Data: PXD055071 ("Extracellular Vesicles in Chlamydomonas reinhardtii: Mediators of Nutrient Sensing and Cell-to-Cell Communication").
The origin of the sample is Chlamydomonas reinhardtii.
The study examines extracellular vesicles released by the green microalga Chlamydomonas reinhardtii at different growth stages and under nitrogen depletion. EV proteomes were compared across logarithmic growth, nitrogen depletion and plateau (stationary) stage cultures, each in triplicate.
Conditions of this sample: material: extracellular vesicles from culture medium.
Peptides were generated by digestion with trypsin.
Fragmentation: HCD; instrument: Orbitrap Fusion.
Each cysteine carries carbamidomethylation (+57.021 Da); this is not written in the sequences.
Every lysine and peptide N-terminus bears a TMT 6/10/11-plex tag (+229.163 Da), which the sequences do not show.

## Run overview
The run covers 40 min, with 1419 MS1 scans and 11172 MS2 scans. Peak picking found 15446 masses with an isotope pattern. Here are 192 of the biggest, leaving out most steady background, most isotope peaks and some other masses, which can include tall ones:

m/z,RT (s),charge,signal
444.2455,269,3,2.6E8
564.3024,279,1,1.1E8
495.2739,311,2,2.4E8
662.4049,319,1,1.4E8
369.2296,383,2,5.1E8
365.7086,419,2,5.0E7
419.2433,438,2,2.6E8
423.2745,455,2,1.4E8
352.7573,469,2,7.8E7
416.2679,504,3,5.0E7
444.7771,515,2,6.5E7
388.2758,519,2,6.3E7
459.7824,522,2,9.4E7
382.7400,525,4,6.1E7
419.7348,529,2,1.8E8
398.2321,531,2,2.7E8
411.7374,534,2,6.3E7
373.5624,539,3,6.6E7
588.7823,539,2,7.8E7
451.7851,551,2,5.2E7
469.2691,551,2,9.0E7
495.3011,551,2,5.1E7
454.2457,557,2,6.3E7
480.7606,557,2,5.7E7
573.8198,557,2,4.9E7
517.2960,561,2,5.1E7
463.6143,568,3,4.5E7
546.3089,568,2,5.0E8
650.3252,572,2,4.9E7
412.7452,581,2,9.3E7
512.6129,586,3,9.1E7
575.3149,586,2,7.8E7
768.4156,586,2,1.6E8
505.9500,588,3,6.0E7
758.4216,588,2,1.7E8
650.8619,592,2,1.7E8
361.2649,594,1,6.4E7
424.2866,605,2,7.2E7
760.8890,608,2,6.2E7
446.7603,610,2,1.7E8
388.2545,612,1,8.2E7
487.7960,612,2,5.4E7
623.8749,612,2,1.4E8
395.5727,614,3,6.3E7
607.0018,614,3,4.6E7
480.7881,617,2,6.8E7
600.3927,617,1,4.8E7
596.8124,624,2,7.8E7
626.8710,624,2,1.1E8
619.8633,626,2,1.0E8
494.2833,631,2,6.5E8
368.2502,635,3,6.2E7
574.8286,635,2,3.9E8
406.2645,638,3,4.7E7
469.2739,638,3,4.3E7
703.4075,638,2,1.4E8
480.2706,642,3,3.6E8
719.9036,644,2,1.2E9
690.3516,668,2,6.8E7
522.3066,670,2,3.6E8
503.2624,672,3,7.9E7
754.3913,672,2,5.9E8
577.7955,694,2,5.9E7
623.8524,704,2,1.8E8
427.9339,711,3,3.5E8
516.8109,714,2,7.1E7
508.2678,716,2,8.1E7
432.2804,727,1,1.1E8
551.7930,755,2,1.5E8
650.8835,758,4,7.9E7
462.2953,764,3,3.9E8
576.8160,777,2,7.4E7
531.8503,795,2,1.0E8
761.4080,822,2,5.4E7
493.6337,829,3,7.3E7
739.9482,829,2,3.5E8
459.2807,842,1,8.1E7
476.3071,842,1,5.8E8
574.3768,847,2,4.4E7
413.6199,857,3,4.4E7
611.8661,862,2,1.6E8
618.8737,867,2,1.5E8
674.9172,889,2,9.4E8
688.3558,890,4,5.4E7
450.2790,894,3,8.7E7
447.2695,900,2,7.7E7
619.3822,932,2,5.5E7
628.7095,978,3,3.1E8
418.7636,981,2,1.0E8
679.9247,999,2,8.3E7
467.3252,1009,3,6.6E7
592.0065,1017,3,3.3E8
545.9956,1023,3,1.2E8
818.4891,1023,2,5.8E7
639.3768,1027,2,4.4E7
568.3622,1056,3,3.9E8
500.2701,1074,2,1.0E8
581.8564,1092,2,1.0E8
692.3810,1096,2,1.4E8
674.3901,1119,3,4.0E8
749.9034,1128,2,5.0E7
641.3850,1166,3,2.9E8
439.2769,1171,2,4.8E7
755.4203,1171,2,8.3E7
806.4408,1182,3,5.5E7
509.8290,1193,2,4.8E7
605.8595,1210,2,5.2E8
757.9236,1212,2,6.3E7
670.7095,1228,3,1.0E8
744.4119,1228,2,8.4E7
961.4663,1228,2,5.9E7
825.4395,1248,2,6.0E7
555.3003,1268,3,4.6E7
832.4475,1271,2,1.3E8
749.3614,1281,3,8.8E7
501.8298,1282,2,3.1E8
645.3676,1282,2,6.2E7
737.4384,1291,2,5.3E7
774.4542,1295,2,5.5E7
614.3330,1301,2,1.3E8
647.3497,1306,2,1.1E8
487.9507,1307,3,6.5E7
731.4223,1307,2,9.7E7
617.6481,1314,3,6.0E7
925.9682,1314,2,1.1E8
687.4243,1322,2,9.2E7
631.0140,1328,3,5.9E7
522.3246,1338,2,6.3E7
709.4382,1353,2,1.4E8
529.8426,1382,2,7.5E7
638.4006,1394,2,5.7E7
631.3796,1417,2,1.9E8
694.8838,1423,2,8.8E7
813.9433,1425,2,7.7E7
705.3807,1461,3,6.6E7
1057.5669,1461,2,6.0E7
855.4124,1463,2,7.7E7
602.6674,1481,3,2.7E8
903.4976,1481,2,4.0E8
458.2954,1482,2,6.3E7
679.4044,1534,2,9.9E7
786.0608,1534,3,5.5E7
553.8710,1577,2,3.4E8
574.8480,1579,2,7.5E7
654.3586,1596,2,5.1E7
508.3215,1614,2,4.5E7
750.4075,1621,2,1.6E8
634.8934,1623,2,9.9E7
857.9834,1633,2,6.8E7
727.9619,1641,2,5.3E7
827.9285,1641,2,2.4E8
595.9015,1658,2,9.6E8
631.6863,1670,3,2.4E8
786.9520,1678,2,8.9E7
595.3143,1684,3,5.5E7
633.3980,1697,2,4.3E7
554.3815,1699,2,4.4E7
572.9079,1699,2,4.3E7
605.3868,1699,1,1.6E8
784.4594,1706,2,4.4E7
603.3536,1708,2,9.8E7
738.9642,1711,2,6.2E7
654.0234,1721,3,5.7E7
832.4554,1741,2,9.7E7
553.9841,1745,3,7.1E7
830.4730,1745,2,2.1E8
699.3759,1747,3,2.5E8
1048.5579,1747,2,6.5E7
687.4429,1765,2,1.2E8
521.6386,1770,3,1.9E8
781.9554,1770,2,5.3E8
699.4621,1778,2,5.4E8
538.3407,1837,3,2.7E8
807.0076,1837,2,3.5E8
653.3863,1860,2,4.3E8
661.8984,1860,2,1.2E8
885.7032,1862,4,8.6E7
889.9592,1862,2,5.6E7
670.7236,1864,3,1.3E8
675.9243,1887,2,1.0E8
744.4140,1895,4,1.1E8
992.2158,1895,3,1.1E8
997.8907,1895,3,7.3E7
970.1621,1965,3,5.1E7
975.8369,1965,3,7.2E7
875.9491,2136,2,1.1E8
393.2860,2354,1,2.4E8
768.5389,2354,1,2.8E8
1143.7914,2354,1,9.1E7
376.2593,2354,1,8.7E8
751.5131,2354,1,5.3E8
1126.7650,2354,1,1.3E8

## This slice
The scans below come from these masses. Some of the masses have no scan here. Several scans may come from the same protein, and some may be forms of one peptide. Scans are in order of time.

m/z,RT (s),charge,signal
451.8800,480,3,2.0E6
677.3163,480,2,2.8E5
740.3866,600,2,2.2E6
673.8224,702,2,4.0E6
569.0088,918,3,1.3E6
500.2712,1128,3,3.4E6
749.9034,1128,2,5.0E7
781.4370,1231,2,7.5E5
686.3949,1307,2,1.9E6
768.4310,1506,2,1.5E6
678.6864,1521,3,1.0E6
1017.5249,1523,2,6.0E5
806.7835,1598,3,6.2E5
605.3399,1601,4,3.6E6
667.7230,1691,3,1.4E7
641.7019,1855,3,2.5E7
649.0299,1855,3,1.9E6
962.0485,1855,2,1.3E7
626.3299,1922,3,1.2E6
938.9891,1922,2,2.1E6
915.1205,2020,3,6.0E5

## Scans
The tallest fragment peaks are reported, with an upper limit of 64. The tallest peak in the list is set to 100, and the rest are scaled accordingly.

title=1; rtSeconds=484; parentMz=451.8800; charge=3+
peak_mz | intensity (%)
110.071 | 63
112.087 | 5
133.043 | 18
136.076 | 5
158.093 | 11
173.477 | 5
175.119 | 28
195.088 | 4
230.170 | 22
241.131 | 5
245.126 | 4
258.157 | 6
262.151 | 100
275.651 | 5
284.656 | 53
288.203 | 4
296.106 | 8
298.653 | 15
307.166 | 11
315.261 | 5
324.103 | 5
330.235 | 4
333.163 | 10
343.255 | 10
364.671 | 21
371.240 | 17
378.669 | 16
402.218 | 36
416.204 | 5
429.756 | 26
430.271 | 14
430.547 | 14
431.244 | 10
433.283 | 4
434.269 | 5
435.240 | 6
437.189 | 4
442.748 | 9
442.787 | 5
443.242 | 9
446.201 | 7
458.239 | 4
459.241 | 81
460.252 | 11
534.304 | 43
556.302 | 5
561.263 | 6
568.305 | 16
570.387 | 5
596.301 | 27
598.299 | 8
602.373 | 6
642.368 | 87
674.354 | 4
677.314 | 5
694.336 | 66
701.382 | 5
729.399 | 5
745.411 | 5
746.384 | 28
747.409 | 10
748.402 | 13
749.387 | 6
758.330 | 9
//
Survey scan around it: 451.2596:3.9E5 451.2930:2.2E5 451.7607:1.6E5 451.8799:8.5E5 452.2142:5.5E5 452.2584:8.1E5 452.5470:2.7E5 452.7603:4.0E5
Candidate: GDGHCYLM(ox)R (confident)
Protein: Apple domain-containing protein (CHLRE_09g397660v5, A0A2K3DER4)
Fragment ions:
m/z 459.241: b3
m/z 694.336: y5-64
m/z 110.071: immonium H
m/z 534.304: y4-64
m/z 402.218: b2
m/z 175.119: y1
m/z 596.301: b4
m/z 230.170: tag ion
m/z 133.043: immonium C(cam)
m/z 371.240: y3-64
m/z 568.305: a4
m/z 378.669: b5^2
m/z 298.653: b4^2
m/z 430.547: p-64^3
m/z 158.093: y1-17
m/z 431.244: a3
m/z 758.330: y5
m/z 598.299: y4
m/z 446.201: p-17^3
m/z 258.157: y2-64
m/z 435.240: y3
m/z 112.087: immonium R-17
m/z 136.076: immonium Y
m/z 677.314: p^2
m/z 437.189: int(CYL)

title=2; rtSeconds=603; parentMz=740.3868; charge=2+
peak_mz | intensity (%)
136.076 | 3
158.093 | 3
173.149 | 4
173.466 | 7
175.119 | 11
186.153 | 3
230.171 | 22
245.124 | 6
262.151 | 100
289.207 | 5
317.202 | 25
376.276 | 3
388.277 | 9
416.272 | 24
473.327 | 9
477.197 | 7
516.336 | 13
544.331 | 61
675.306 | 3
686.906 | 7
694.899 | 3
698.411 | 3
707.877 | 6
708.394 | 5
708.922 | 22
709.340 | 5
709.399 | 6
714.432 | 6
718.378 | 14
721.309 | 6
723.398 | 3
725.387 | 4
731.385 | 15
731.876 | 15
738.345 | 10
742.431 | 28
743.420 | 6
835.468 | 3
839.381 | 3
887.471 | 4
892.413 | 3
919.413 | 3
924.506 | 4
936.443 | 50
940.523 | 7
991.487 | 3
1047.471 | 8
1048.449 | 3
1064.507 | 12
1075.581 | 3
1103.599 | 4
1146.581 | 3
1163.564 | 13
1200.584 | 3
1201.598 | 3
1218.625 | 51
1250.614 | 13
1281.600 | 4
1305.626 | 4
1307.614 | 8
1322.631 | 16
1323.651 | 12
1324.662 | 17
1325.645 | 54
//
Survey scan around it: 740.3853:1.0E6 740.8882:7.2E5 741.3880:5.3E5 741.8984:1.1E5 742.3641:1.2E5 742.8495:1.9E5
Candidate: SVQPTPTYDSR (confident)
Protein: Elongation factor G, chloroplastic (CHLRE_02g076250v5, A0A2K3E076)
Fragment ions:
m/z 262.151: y2
m/z 544.331: b3
m/z 1218.625: b9
m/z 936.443: y8
m/z 742.431: b5
m/z 317.202: b1
m/z 416.272: b2
m/z 230.171: tag ion
m/z 731.385: p-18^2
m/z 731.876: p-17^2
m/z 1163.564: y10
m/z 516.336: a3
m/z 1064.507: y9
m/z 175.119: y1
m/z 738.345: y6
m/z 388.277: a2
m/z 1047.471: y9-17
m/z 477.197: int(PTYD)
m/z 940.523: b7
m/z 721.309: y6-17
m/z 714.432: a5
m/z 245.124: y2-17
m/z 289.207: a1
m/z 1103.599: b8
m/z 1201.598: b9-17
m/z 839.381: y7
m/z 919.413: y8-17
m/z 158.093: y1-17
m/z 136.076: immonium Y

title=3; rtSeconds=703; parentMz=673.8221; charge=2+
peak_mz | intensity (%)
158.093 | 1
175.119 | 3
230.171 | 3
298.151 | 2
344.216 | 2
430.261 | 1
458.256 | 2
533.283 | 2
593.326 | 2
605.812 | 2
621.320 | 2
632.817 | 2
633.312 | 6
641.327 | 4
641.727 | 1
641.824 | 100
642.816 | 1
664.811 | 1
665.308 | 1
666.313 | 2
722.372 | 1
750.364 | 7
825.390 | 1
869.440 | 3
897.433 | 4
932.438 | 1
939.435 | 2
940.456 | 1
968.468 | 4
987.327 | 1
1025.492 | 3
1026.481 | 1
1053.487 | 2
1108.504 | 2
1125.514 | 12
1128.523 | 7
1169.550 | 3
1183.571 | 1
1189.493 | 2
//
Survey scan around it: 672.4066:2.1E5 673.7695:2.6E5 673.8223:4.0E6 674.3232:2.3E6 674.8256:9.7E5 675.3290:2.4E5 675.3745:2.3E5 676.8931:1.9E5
Candidate: NNYEFAGM(ox)R (confident)
Protein: RRM domain-containing protein (CHLRE_06g278239v5, A8J8W6)
Fragment ions:
m/z 641.824: p-64^2
m/z 750.364: b4
m/z 897.433: b5
m/z 968.468: b6
m/z 1025.492: b7
m/z 230.171: tag ion
m/z 175.119: y1
m/z 869.440: a5
m/z 593.326: a3
m/z 533.283: y5-64
m/z 939.435: y8-64
m/z 621.320: b3
m/z 458.256: b2
m/z 344.216: b1
m/z 158.093: y1-17
m/z 665.308: p-17^2
m/z 722.372: a4
m/z 825.390: y7-64
m/z 664.811: p-18^2
m/z 430.261: a2

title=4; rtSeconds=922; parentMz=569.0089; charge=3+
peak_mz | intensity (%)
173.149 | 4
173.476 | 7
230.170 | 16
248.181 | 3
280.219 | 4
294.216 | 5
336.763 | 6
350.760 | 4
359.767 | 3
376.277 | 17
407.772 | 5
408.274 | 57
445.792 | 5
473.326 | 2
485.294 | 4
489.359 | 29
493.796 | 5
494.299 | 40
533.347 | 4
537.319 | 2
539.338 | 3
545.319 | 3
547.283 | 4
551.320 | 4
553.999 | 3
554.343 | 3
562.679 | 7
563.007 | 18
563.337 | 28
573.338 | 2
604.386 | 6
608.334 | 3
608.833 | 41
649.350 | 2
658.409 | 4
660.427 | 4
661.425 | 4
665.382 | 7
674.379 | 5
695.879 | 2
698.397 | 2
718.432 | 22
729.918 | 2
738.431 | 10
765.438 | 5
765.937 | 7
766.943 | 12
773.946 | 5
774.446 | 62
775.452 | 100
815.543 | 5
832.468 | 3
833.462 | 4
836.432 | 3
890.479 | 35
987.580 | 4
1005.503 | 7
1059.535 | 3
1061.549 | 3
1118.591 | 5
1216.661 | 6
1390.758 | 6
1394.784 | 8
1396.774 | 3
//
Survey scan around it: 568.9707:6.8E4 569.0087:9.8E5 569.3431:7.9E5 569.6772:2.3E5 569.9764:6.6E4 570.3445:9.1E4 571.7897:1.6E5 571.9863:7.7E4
Candidate: KLDGDNDLK (confident)
Protein: Dynein light chain roadblock (LC7, Q9SWQ6)
Fragment ions:
m/z 408.274: b3^2
m/z 608.833: b7^2
m/z 494.299: b5^2
m/z 890.479: y6
m/z 489.359: y2
m/z 563.337: p-17^3
m/z 718.432: y4
m/z 563.007: p-18^3
m/z 376.277: y1
m/z 230.170: tag ion
m/z 1005.503: y7
m/z 604.386: y3
m/z 1216.661: b7
m/z 294.216: b1^2
m/z 815.543: b3
m/z 1118.591: y8
m/z 551.320: b6^2
m/z 485.294: b5-18^2
m/z 833.462: y5
m/z 350.760: b2^2
m/z 987.580: b5

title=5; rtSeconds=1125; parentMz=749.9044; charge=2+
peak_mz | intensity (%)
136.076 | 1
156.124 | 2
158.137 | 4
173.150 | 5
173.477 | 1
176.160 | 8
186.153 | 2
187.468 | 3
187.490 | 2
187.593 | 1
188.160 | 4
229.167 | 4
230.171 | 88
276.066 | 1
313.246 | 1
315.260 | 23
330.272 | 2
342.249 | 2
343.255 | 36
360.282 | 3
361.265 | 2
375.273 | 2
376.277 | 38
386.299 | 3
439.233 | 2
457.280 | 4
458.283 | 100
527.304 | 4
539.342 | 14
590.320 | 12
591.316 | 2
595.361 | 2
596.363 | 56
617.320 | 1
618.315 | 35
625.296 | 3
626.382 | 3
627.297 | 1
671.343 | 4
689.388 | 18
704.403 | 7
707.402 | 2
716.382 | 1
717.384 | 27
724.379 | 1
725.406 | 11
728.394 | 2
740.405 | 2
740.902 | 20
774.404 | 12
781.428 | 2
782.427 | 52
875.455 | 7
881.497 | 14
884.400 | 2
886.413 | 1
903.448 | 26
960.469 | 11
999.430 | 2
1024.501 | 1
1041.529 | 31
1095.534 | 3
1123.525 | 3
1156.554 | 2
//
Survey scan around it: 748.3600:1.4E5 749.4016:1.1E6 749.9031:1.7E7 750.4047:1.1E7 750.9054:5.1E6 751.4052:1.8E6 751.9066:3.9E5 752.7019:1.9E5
Candidate: LDCVGEGYK (confident)
Protein: Apple domain-containing protein (CHLRE_09g397660v5, A0A2K3DER4)
Fragment ions:
m/z 458.283: b2
m/z 230.171: tag ion
m/z 596.363: y3
m/z 782.427: y5
m/z 376.277: y1
m/z 343.255: b1
m/z 618.315: b3
m/z 1041.529: y7
m/z 717.384: b4
m/z 903.448: b6
m/z 315.260: a1
m/z 740.902: p-18^2
m/z 689.388: a4
m/z 881.497: y6
m/z 539.342: y2
m/z 774.404: b5
m/z 590.320: a3
m/z 960.469: b7
m/z 725.406: y4
m/z 875.455: a6
m/z 1095.534: a8
m/z 1123.525: b8
m/z 1156.554: y8
m/z 707.402: y4-18
m/z 136.076: immonium Y
m/z 276.066: int(DC)
m/z 1024.501: y7-17

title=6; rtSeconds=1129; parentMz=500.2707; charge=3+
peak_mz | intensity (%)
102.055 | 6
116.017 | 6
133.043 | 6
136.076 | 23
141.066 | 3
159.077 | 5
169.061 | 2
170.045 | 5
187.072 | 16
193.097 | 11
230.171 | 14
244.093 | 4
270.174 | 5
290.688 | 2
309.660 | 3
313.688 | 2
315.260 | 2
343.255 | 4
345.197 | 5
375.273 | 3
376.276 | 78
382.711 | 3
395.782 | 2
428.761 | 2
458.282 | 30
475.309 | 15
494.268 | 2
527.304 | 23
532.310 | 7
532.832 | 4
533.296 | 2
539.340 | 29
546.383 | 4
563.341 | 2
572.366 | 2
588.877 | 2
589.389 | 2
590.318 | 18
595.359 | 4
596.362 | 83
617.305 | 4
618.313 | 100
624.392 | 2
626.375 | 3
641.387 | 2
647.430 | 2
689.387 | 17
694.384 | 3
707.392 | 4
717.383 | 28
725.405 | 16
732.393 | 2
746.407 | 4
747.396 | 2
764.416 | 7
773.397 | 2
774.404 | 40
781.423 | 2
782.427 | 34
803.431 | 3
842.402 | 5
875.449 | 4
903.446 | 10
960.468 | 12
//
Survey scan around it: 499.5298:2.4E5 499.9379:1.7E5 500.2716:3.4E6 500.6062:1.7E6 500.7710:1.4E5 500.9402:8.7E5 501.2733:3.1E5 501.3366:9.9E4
Same neutral mass as scan 5, in a different charge state and at about the same time. Recurring here: scan 5's b5, b6, b7, y1, y2, y3, y4 and y5.
Candidate: LDCVGEGYK (confident)
Protein: Apple domain-containing protein (CHLRE_09g397660v5, A0A2K3DER4)
Fragment ions:
m/z 618.313: b3
m/z 596.362: y3
m/z 376.276: y1
m/z 774.404: b5
m/z 782.427: y5
m/z 458.282: b2
m/z 539.340: y2
m/z 717.383: b4
m/z 136.076: immonium Y
m/z 590.318: a3
m/z 689.387: a4
m/z 187.072: int(GE)
m/z 725.405: y4
m/z 230.171: tag ion
m/z 960.468: b7
m/z 903.446: b6
m/z 764.416: y5-18
m/z 102.055: immonium E
m/z 133.043: immonium C(cam)
m/z 270.174: y2^2
m/z 159.077: int(GE-28)
m/z 343.255: b1
m/z 707.392: y4-18
m/z 875.449: a6
m/z 244.093: int(GEG)
m/z 746.407: a5
m/z 382.711: y5-18^2
m/z 494.268: p-18^3
m/z 315.260: a1
m/z 169.061: int(GE-18)

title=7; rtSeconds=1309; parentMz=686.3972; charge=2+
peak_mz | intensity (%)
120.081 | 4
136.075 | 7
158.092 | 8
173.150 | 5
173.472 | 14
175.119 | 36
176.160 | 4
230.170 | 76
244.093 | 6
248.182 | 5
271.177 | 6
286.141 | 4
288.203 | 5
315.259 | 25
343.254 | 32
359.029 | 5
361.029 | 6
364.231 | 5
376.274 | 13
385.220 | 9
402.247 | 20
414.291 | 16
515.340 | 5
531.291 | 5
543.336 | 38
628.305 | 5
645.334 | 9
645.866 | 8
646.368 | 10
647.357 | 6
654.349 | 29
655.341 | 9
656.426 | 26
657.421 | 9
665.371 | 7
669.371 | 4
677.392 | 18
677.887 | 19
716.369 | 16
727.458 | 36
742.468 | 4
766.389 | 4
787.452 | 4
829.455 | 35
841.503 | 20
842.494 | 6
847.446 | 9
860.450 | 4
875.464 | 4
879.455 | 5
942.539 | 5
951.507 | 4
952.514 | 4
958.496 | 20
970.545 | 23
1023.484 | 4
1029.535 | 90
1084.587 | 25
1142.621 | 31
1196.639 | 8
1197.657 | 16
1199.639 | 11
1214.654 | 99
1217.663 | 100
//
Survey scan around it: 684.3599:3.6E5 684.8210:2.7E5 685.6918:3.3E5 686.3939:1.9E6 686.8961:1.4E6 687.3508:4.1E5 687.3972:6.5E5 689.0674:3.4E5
Candidate: IAELANENLR (confident)
Protein: C2 NT-type domain-containing protein (CHLRE_05g234350v5, A8JG48)
Fragment ions:
m/z 1029.535: y9
m/z 230.170: tag ion
m/z 543.336: b3
m/z 175.119: y1
m/z 727.458: b5
m/z 829.455: y7
m/z 343.254: b1
m/z 656.426: b4
m/z 1084.587: b8
m/z 315.259: a1
m/z 970.545: b7
m/z 841.503: b6
m/z 402.247: y3
m/z 958.496: y8
m/z 677.887: p-17^2
m/z 677.392: p-18^2
m/z 414.291: b2
m/z 716.369: y6
m/z 645.334: y5
m/z 385.220: y3-17
m/z 158.092: y1-17
m/z 271.177: y2-17
m/z 244.093: int(NE)
m/z 515.340: a3
m/z 531.291: y4
m/z 628.305: y5-17
m/z 288.203: y2

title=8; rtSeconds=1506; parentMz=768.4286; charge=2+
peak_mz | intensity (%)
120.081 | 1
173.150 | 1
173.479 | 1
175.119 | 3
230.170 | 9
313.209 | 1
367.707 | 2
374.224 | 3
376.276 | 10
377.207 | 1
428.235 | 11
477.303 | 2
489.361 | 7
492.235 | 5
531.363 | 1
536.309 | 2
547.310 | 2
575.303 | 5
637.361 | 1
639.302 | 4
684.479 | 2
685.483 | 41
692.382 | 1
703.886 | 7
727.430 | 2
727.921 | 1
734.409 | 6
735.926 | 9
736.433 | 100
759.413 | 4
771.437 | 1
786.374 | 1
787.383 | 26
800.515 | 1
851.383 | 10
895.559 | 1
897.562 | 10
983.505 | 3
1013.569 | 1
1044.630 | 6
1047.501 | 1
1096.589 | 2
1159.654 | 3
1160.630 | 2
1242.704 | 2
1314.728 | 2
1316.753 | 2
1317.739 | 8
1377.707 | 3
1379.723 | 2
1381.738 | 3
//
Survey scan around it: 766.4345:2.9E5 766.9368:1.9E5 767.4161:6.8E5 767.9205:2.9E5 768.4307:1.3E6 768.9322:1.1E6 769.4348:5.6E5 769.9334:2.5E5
Candidate: M(ox)DFPDPVIK (confident)
Protein: Elongation factor G, chloroplastic (CHLRE_02g076250v5, A0A2K3E076)
Fragment ions:
m/z 736.433: p-64^2
m/z 685.483: y4
m/z 787.383: b5-64
m/z 428.235: b2-64
m/z 376.276: y1
m/z 851.383: b5
m/z 897.562: y6
m/z 230.170: tag ion
m/z 489.361: y2
m/z 1044.630: y7
m/z 575.303: b3-64
m/z 492.235: b2
m/z 639.302: b3
m/z 983.505: b7-64
m/z 1159.654: y8
m/z 1096.589: b8-64
m/z 377.207: b1
m/z 800.515: y5
m/z 1047.501: b7
m/z 120.081: immonium F

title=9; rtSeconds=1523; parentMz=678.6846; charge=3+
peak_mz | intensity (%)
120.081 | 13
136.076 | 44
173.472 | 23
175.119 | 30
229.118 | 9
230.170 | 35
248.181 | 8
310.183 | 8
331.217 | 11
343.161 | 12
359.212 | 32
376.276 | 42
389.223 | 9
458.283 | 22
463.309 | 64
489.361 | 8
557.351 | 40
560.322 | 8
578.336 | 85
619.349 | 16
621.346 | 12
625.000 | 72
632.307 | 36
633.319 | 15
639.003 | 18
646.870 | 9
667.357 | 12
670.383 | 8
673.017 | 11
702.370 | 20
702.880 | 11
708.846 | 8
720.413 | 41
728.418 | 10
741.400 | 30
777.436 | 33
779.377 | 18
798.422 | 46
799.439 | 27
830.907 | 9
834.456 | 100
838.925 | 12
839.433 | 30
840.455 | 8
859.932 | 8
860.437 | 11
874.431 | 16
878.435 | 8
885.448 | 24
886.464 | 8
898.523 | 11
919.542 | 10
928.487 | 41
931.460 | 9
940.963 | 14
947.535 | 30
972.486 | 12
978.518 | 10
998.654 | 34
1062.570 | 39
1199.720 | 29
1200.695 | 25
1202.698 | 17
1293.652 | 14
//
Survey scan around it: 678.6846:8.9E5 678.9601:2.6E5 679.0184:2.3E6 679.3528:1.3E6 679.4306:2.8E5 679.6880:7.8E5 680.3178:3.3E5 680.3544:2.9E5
Candidate: LDVYGGLDSSGYDSK (confident)
Protein: Peptidase C1A papain C-terminal domain-containing protein (CHLRE_08g358522v5, A8JID7)
Fragment ions:
m/z 834.456: b6
m/z 578.336: y3
m/z 463.309: y2
m/z 798.422: y5
m/z 136.076: immonium Y
m/z 376.276: y1
m/z 720.413: b4
m/z 557.351: b3
m/z 1062.570: b8
m/z 230.170: tag ion
m/z 777.436: b5
m/z 947.535: b7
m/z 741.400: y4
m/z 885.448: y6
m/z 458.283: b2
m/z 1293.652: b11
m/z 972.486: y7
m/z 343.161: int(GGLD)
m/z 673.017: p-17^3
m/z 919.542: a7
m/z 229.118: int(LD)
m/z 560.322: y3-18

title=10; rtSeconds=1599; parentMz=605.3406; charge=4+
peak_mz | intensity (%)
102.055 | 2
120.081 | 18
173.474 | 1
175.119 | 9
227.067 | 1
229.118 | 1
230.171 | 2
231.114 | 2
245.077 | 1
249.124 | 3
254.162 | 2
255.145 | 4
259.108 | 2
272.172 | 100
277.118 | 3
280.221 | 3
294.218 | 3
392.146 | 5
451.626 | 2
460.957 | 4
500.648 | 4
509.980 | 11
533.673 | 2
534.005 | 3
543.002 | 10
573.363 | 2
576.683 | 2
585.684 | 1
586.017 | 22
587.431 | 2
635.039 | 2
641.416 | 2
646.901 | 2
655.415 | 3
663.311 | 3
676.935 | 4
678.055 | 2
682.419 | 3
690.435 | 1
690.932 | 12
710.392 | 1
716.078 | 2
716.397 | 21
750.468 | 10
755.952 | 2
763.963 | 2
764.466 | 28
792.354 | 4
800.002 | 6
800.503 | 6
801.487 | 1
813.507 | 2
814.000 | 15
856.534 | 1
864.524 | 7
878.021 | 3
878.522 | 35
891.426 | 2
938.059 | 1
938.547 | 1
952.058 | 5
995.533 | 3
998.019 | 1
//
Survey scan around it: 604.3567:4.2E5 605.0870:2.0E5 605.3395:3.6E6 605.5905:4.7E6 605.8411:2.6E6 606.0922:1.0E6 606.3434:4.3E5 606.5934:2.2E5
Candidate: KPARPPGFAFVEFEDPR (confident)
Protein: RRM domain-containing protein (CHLRE_06g278239v5, A8J8W6)
Fragment ions:
m/z 272.172: y2
m/z 878.522: b12^2
m/z 764.466: b10^2
m/z 586.017: b12^3
m/z 716.397: b15^3
m/z 120.081: immonium F
m/z 814.000: b11^2
m/z 690.932: b9^2
m/z 509.980: b10^3
m/z 543.002: b11^3
m/z 175.119: y1
m/z 392.146: int(FED)
m/z 952.058: b13^2
m/z 255.145: y2-17
m/z 792.354: y6
m/z 460.957: b9^3
m/z 294.218: b1^2
m/z 682.419: b9-17^2
m/z 249.124: int(EF-28)
m/z 277.118: int(EF)
m/z 663.311: y5
m/z 655.415: b8^2
m/z 678.055: b14^3
m/z 587.431: b1
m/z 635.039: b13^3
m/z 755.952: b10-17^2
m/z 230.171: tag ion
m/z 573.363: b7-17^2
m/z 259.108: int(EF-18)
m/z 102.055: immonium E
m/z 254.162: y2-18
m/z 646.901: b8-17^2
m/z 891.426: y7
m/z 245.077: int(ED)
m/z 227.067: int(ED-18)
m/z 229.118: int(VE)

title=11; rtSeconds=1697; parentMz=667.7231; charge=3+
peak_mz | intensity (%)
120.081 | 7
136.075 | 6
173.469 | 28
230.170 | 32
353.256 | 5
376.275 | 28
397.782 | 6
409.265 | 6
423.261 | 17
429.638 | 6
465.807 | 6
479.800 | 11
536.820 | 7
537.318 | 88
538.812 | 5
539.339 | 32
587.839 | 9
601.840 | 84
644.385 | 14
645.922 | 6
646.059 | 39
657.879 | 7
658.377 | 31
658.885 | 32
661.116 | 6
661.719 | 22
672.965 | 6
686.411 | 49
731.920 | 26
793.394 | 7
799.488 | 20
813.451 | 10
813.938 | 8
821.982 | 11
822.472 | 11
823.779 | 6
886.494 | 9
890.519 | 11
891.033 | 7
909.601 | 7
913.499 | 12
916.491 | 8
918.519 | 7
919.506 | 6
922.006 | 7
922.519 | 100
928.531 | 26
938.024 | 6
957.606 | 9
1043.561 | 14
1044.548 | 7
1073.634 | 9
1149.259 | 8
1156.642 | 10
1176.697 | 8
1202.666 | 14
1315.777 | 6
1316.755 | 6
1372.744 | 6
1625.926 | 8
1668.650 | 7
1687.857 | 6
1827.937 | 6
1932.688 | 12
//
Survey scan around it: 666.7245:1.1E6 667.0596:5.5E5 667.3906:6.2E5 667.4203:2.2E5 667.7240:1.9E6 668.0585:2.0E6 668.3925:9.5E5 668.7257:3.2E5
Candidate: EKELDEIFYK (confident)
Protein: RRM domain-containing protein (CHLRE_06g278239v5, A8J8W6)
Fragment ions:
m/z 537.318: b5^2
m/z 601.840: b6^2
m/z 686.411: y3
m/z 658.885: b7^2 M+1
m/z 230.170: tag ion
m/z 539.339: y2
m/z 658.377: b7^2
m/z 376.275: y1
m/z 928.531: y5
m/z 731.920: b8^2
m/z 661.719: p-18^3
m/z 799.488: y4
m/z 423.261: b3^2
m/z 1202.666: b6
m/z 1043.561: y6
m/z 479.800: b4^2
m/z 821.982: y9^2
m/z 813.451: b9^2
m/z 1156.642: y7
m/z 1073.634: b5
m/z 1625.926: y9-17
m/z 120.081: immonium F
m/z 1315.777: b7
m/z 136.075: immonium Y

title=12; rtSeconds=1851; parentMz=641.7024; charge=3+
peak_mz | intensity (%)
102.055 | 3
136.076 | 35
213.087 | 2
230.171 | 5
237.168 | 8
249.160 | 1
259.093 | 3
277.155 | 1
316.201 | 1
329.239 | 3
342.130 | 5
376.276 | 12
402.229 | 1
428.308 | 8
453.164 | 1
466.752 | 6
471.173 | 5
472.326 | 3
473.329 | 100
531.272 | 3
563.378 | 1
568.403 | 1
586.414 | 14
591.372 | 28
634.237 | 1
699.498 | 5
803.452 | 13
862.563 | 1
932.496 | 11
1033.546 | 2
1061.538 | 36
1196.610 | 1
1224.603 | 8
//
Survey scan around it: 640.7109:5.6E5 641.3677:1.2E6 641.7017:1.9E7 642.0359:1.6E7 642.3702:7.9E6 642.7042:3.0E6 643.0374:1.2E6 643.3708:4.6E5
Candidate: VVYPDEEYLLPK (confident)
Protein: Apple domain-containing protein (CHLRE_09g397660v5, A0A2K3DER4)
Fragment ions:
m/z 473.329: y2
m/z 1061.538: b7
m/z 136.076: immonium Y
m/z 591.372: b3
m/z 586.414: y3
m/z 803.452: b5
m/z 376.276: y1
m/z 932.496: b6
m/z 1224.603: b8
m/z 237.168: y2^2
m/z 428.308: b2
m/z 230.171: tag ion
m/z 471.173: int(PDEE)
m/z 342.130: int(PDE)
m/z 699.498: y4
m/z 102.055: immonium E
m/z 259.093: int(EE)
m/z 329.239: b1
m/z 1033.546: a7
m/z 213.087: int(PD)
m/z 249.160: int(YL-28)
m/z 277.155: int(YL)
m/z 1196.610: a8
m/z 862.563: y5
m/z 634.237: int(PDEEY)
m/z 568.403: y3-18
m/z 563.378: a3

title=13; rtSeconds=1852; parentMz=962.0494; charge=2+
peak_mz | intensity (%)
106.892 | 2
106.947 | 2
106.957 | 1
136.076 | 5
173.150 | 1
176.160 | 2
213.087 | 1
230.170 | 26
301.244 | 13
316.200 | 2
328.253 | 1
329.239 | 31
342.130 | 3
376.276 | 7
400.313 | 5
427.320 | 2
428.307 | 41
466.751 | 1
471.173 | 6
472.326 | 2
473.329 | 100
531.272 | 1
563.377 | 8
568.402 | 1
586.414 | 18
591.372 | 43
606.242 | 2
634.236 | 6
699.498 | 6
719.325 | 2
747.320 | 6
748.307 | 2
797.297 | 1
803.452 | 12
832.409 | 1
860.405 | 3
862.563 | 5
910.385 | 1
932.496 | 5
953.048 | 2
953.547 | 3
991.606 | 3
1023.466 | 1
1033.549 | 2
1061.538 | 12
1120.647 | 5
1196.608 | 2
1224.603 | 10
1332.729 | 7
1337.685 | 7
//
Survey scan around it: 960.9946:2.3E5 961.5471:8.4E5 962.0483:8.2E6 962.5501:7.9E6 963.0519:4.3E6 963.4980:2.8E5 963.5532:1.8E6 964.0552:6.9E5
Same neutral mass as scan 12, in a different charge state and at about the same time. Shared peaks include scan 12's b6, b7, b8, y1, y2, y3, y4 and y5.
Candidate: VVYPDEEYLLPK (confident)
Protein: Apple domain-containing protein (CHLRE_09g397660v5, A0A2K3DER4)
Fragment ions:
m/z 473.329: y2
m/z 591.372: b3
m/z 428.307: b2
m/z 329.239: b1
m/z 230.170: tag ion
m/z 586.414: y3
m/z 301.244: a1
m/z 1061.538: b7
m/z 803.452: b5
m/z 1224.603: b8
m/z 563.377: a3
m/z 376.276: y1
m/z 1332.729: y9
m/z 1337.685: b9
m/z 699.498: y4
m/z 634.236: int(PDEEY)
m/z 747.320: int(PDEEYL)
m/z 471.173: int(PDEE)
m/z 862.563: y5
m/z 136.076: immonium Y
m/z 400.313: a2
m/z 932.496: b6
m/z 1120.647: y7
m/z 342.130: int(PDE)
m/z 953.547: p-18^2 M+1
m/z 991.606: y6
m/z 953.048: p-18^2
m/z 1196.608: a8
m/z 1033.549: a7
m/z 213.087: int(PD)
m/z 568.402: y3-18

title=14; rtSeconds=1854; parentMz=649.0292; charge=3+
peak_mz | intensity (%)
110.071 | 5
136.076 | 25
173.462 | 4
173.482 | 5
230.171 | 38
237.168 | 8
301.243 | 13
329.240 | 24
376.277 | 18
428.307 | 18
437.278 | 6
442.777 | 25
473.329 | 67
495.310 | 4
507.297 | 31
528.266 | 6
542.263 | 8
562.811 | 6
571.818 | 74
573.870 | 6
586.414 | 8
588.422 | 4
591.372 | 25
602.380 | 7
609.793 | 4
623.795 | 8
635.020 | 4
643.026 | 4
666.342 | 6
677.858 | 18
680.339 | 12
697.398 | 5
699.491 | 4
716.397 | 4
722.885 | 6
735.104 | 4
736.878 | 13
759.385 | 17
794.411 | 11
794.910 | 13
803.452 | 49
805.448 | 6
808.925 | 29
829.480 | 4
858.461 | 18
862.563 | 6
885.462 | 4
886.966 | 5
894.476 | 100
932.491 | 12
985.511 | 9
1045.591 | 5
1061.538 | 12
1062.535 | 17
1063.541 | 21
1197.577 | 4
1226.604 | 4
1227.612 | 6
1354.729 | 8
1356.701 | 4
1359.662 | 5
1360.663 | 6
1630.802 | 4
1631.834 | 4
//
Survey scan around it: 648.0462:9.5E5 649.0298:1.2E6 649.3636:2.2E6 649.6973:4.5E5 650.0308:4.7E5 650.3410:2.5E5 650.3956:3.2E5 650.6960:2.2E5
Against scan 12, the neutral mass is about 21.98 Da heavier. Recurring here: scan 12's b3, b5, b6, y1, y2, y2^2, y3 and y5.
Candidate: VVYPDEEYLLPK with a sodium ion in place of a proton (+21.982 Da); the site is not settled (probable)
Protein: Apple domain-containing protein (CHLRE_09g397660v5, A0A2K3DER4)
Fragment ions:
m/z 571.818: y7^2
m/z 473.329: y2
m/z 803.452: b5
m/z 230.171: tag ion
m/z 507.297: y6^2
m/z 808.925: y11^2
m/z 136.076: immonium Y
m/z 591.372: b3
m/z 329.240: b1
m/z 376.277: y1
m/z 677.858: y9^2
m/z 428.307: b2
m/z 759.385: y10^2
m/z 301.243: a1
m/z 932.491: b6
m/z 586.414: y3
m/z 237.168: y2^2
m/z 562.811: y7-18^2
m/z 1360.663: b9 M+1
m/z 862.563: y5
m/z 1359.662: b9
m/z 643.026: p-18^3

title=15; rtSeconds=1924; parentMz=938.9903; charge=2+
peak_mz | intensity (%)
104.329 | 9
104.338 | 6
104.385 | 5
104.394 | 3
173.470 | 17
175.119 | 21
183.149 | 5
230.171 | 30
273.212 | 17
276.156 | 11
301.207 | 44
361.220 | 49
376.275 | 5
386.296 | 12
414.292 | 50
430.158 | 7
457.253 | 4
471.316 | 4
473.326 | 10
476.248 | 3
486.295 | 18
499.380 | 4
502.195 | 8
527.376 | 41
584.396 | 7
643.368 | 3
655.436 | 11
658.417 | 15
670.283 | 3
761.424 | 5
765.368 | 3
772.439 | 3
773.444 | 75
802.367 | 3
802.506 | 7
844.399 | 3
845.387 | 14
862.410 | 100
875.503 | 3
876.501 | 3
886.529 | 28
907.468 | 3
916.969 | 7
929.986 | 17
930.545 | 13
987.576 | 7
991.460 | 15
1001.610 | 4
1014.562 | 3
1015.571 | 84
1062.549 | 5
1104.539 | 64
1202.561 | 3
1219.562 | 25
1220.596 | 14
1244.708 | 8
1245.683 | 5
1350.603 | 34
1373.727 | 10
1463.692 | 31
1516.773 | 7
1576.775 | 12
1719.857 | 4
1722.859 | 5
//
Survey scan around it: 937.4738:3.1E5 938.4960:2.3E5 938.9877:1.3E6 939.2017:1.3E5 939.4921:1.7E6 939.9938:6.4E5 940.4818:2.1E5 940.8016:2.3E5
Candidate: AILMDLEPGTMDSVR (confident)
Protein: Tubulin beta-1/beta-2 chain (TUBB1, P04690)
Fragment ions:
m/z 862.410: y8
m/z 1015.571: b7
m/z 773.444: b5
m/z 1104.539: y10
m/z 414.292: b2
m/z 361.220: y3
m/z 301.207: b1
m/z 527.376: b3
m/z 1350.603: y12
m/z 1463.692: y13
m/z 230.171: tag ion
m/z 886.529: b6
m/z 1219.562: y11
m/z 175.119: y1
m/z 929.986: p-18^2
m/z 273.212: a1
m/z 658.417: b4
m/z 991.460: y9
m/z 845.387: y8-17
m/z 386.296: a2
m/z 1576.775: y14
m/z 502.195: int(PGTMD)
m/z 1516.773: b12
m/z 987.576: a7
m/z 499.380: a3
m/z 844.399: y8-18
m/z 476.248: y4

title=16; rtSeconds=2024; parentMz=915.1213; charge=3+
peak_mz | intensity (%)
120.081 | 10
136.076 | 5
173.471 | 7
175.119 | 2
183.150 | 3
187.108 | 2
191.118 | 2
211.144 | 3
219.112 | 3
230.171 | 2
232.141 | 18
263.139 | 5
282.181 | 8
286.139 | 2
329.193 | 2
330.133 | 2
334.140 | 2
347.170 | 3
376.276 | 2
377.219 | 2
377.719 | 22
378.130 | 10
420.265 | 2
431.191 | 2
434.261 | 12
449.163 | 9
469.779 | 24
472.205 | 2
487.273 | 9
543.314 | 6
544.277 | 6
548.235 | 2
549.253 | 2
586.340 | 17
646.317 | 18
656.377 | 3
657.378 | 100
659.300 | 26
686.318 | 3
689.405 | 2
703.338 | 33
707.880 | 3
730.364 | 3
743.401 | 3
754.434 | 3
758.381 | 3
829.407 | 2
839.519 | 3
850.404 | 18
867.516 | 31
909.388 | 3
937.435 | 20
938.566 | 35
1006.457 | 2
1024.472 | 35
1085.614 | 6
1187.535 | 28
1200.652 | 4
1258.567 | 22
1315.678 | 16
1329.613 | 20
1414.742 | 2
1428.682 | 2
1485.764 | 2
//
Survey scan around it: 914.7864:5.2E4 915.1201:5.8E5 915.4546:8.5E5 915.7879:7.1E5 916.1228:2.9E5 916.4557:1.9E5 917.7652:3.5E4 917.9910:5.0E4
Candidate: AADVAPLAFDDVAAYSSFGPTTDGR (confident)
Protein: Peptidase S8/S53 domain-containing protein (CHLRE_19g750447v5, A0A2K3CND5)
Fragment ions:
m/z 657.378: b5
m/z 1024.472: y10
m/z 938.566: b8
m/z 703.338: y7
m/z 867.516: b7
m/z 1187.535: y11
m/z 659.300: int(PLAFDD)
m/z 1258.567: y12
m/z 1329.613: y13
m/z 937.435: y9
m/z 232.141: y2
m/z 646.317: y6
m/z 850.404: y8
m/z 586.340: b4
m/z 1315.678: b11
m/z 378.130: int(FDD)
m/z 120.081: immonium F
m/z 487.273: b3
m/z 282.181: int(APL)
m/z 1085.614: b9
m/z 544.277: int(PLAFD)
m/z 136.076: immonium Y
m/z 1200.652: b10
m/z 211.144: int(PL)
m/z 183.150: int(PL-28)
m/z 839.519: a7
m/z 219.112: int(AF)
m/z 686.318: y7-17
m/z 347.170: y3
m/z 754.434: b6
m/z 230.171: tag ion
m/z 1414.742: b12
m/z 1006.457: y10-18
m/z 1428.682: y14
m/z 175.119: y1
m/z 286.139: int(ADV)
m/z 431.191: y4-17
m/z 334.140: int(AFD)
m/z 191.118: int(AF-28)
m/z 1485.764: b13
m/z 472.205: int(PTTDG)

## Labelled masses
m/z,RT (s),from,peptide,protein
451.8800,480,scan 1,GDGHCYLM(ox)R,Apple domain-containing protein (A0A2K3DER4)
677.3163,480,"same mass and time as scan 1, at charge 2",GDGHCYLM(ox)R,Apple domain-containing protein (A0A2K3DER4)
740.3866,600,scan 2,SVQPTPTYDSR,"Elongation factor G, chloroplastic (A0A2K3E076)"
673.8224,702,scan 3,NNYEFAGM(ox)R,RRM domain-containing protein (A8J8W6)
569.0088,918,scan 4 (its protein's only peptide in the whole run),KLDGDNDLK,LC7 (rests on one peptide)
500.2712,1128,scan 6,LDCVGEGYK,Apple domain-containing protein (A0A2K3DER4)
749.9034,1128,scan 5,LDCVGEGYK,Apple domain-containing protein (A0A2K3DER4)
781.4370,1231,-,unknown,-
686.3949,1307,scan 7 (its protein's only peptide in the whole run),IAELANENLR,C2 NT-type domain-containing protein (A8JG48) (rests on one peptide)
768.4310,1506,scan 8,M(ox)DFPDPVIK,"Elongation factor G, chloroplastic (A0A2K3E076)"
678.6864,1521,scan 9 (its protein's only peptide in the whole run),LDVYGGLDSSGYDSK,Peptidase C1A papain C-terminal domain-containing protein (A8JID7) (rests on one peptide)
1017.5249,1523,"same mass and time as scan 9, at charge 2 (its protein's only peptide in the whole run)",LDVYGGLDSSGYDSK,Peptidase C1A papain C-terminal domain-containing protein (A8JID7) (rests on one peptide)
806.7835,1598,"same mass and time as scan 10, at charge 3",KPARPPGFAFVEFEDPR,RRM domain-containing protein (A8J8W6)
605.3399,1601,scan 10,KPARPPGFAFVEFEDPR,RRM domain-containing protein (A8J8W6)
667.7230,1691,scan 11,EKELDEIFYK,RRM domain-containing protein (A8J8W6)
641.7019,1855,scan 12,VVYPDEEYLLPK,Apple domain-containing protein (A0A2K3DER4)
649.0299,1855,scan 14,"VVYPDEEYLLPK and a sodium ion in place of a proton (+21.982 Da), position not fixed by the fragments",Apple domain-containing protein (A0A2K3DER4)
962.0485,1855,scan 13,VVYPDEEYLLPK,Apple domain-containing protein (A0A2K3DER4)
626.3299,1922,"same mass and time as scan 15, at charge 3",AILMDLEPGTMDSVR,TUBB1
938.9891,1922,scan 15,AILMDLEPGTMDSVR,TUBB1
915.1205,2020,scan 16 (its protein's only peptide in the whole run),AADVAPLAFDDVAAYSSFGPTTDGR,Peptidase S8/S53 domain-containing protein (A0A2K3CND5) (rests on one peptide)

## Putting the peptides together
- Scans 1, 5, 6, 12, 13 and 14: 3 peptides of Apple domain-containing protein (CHLRE_09g397660v5, A0A2K3DER4). These scans cover residues 194-202, 249-257 and 275-286 of its 295 residues.
- Scans 2 and 8: 2 peptides of Elongation factor G, chloroplastic (CHLRE_02g076250v5, A0A2K3E076). These scans cover residues 70-80 and 480-488 of its 776 residues.
- Scans 3, 10 and 11: 3 peptides of RRM domain-containing protein (CHLRE_06g278239v5, A8J8W6). These scans cover residues 48-57, 68-84 and 94-102 of its 320 residues.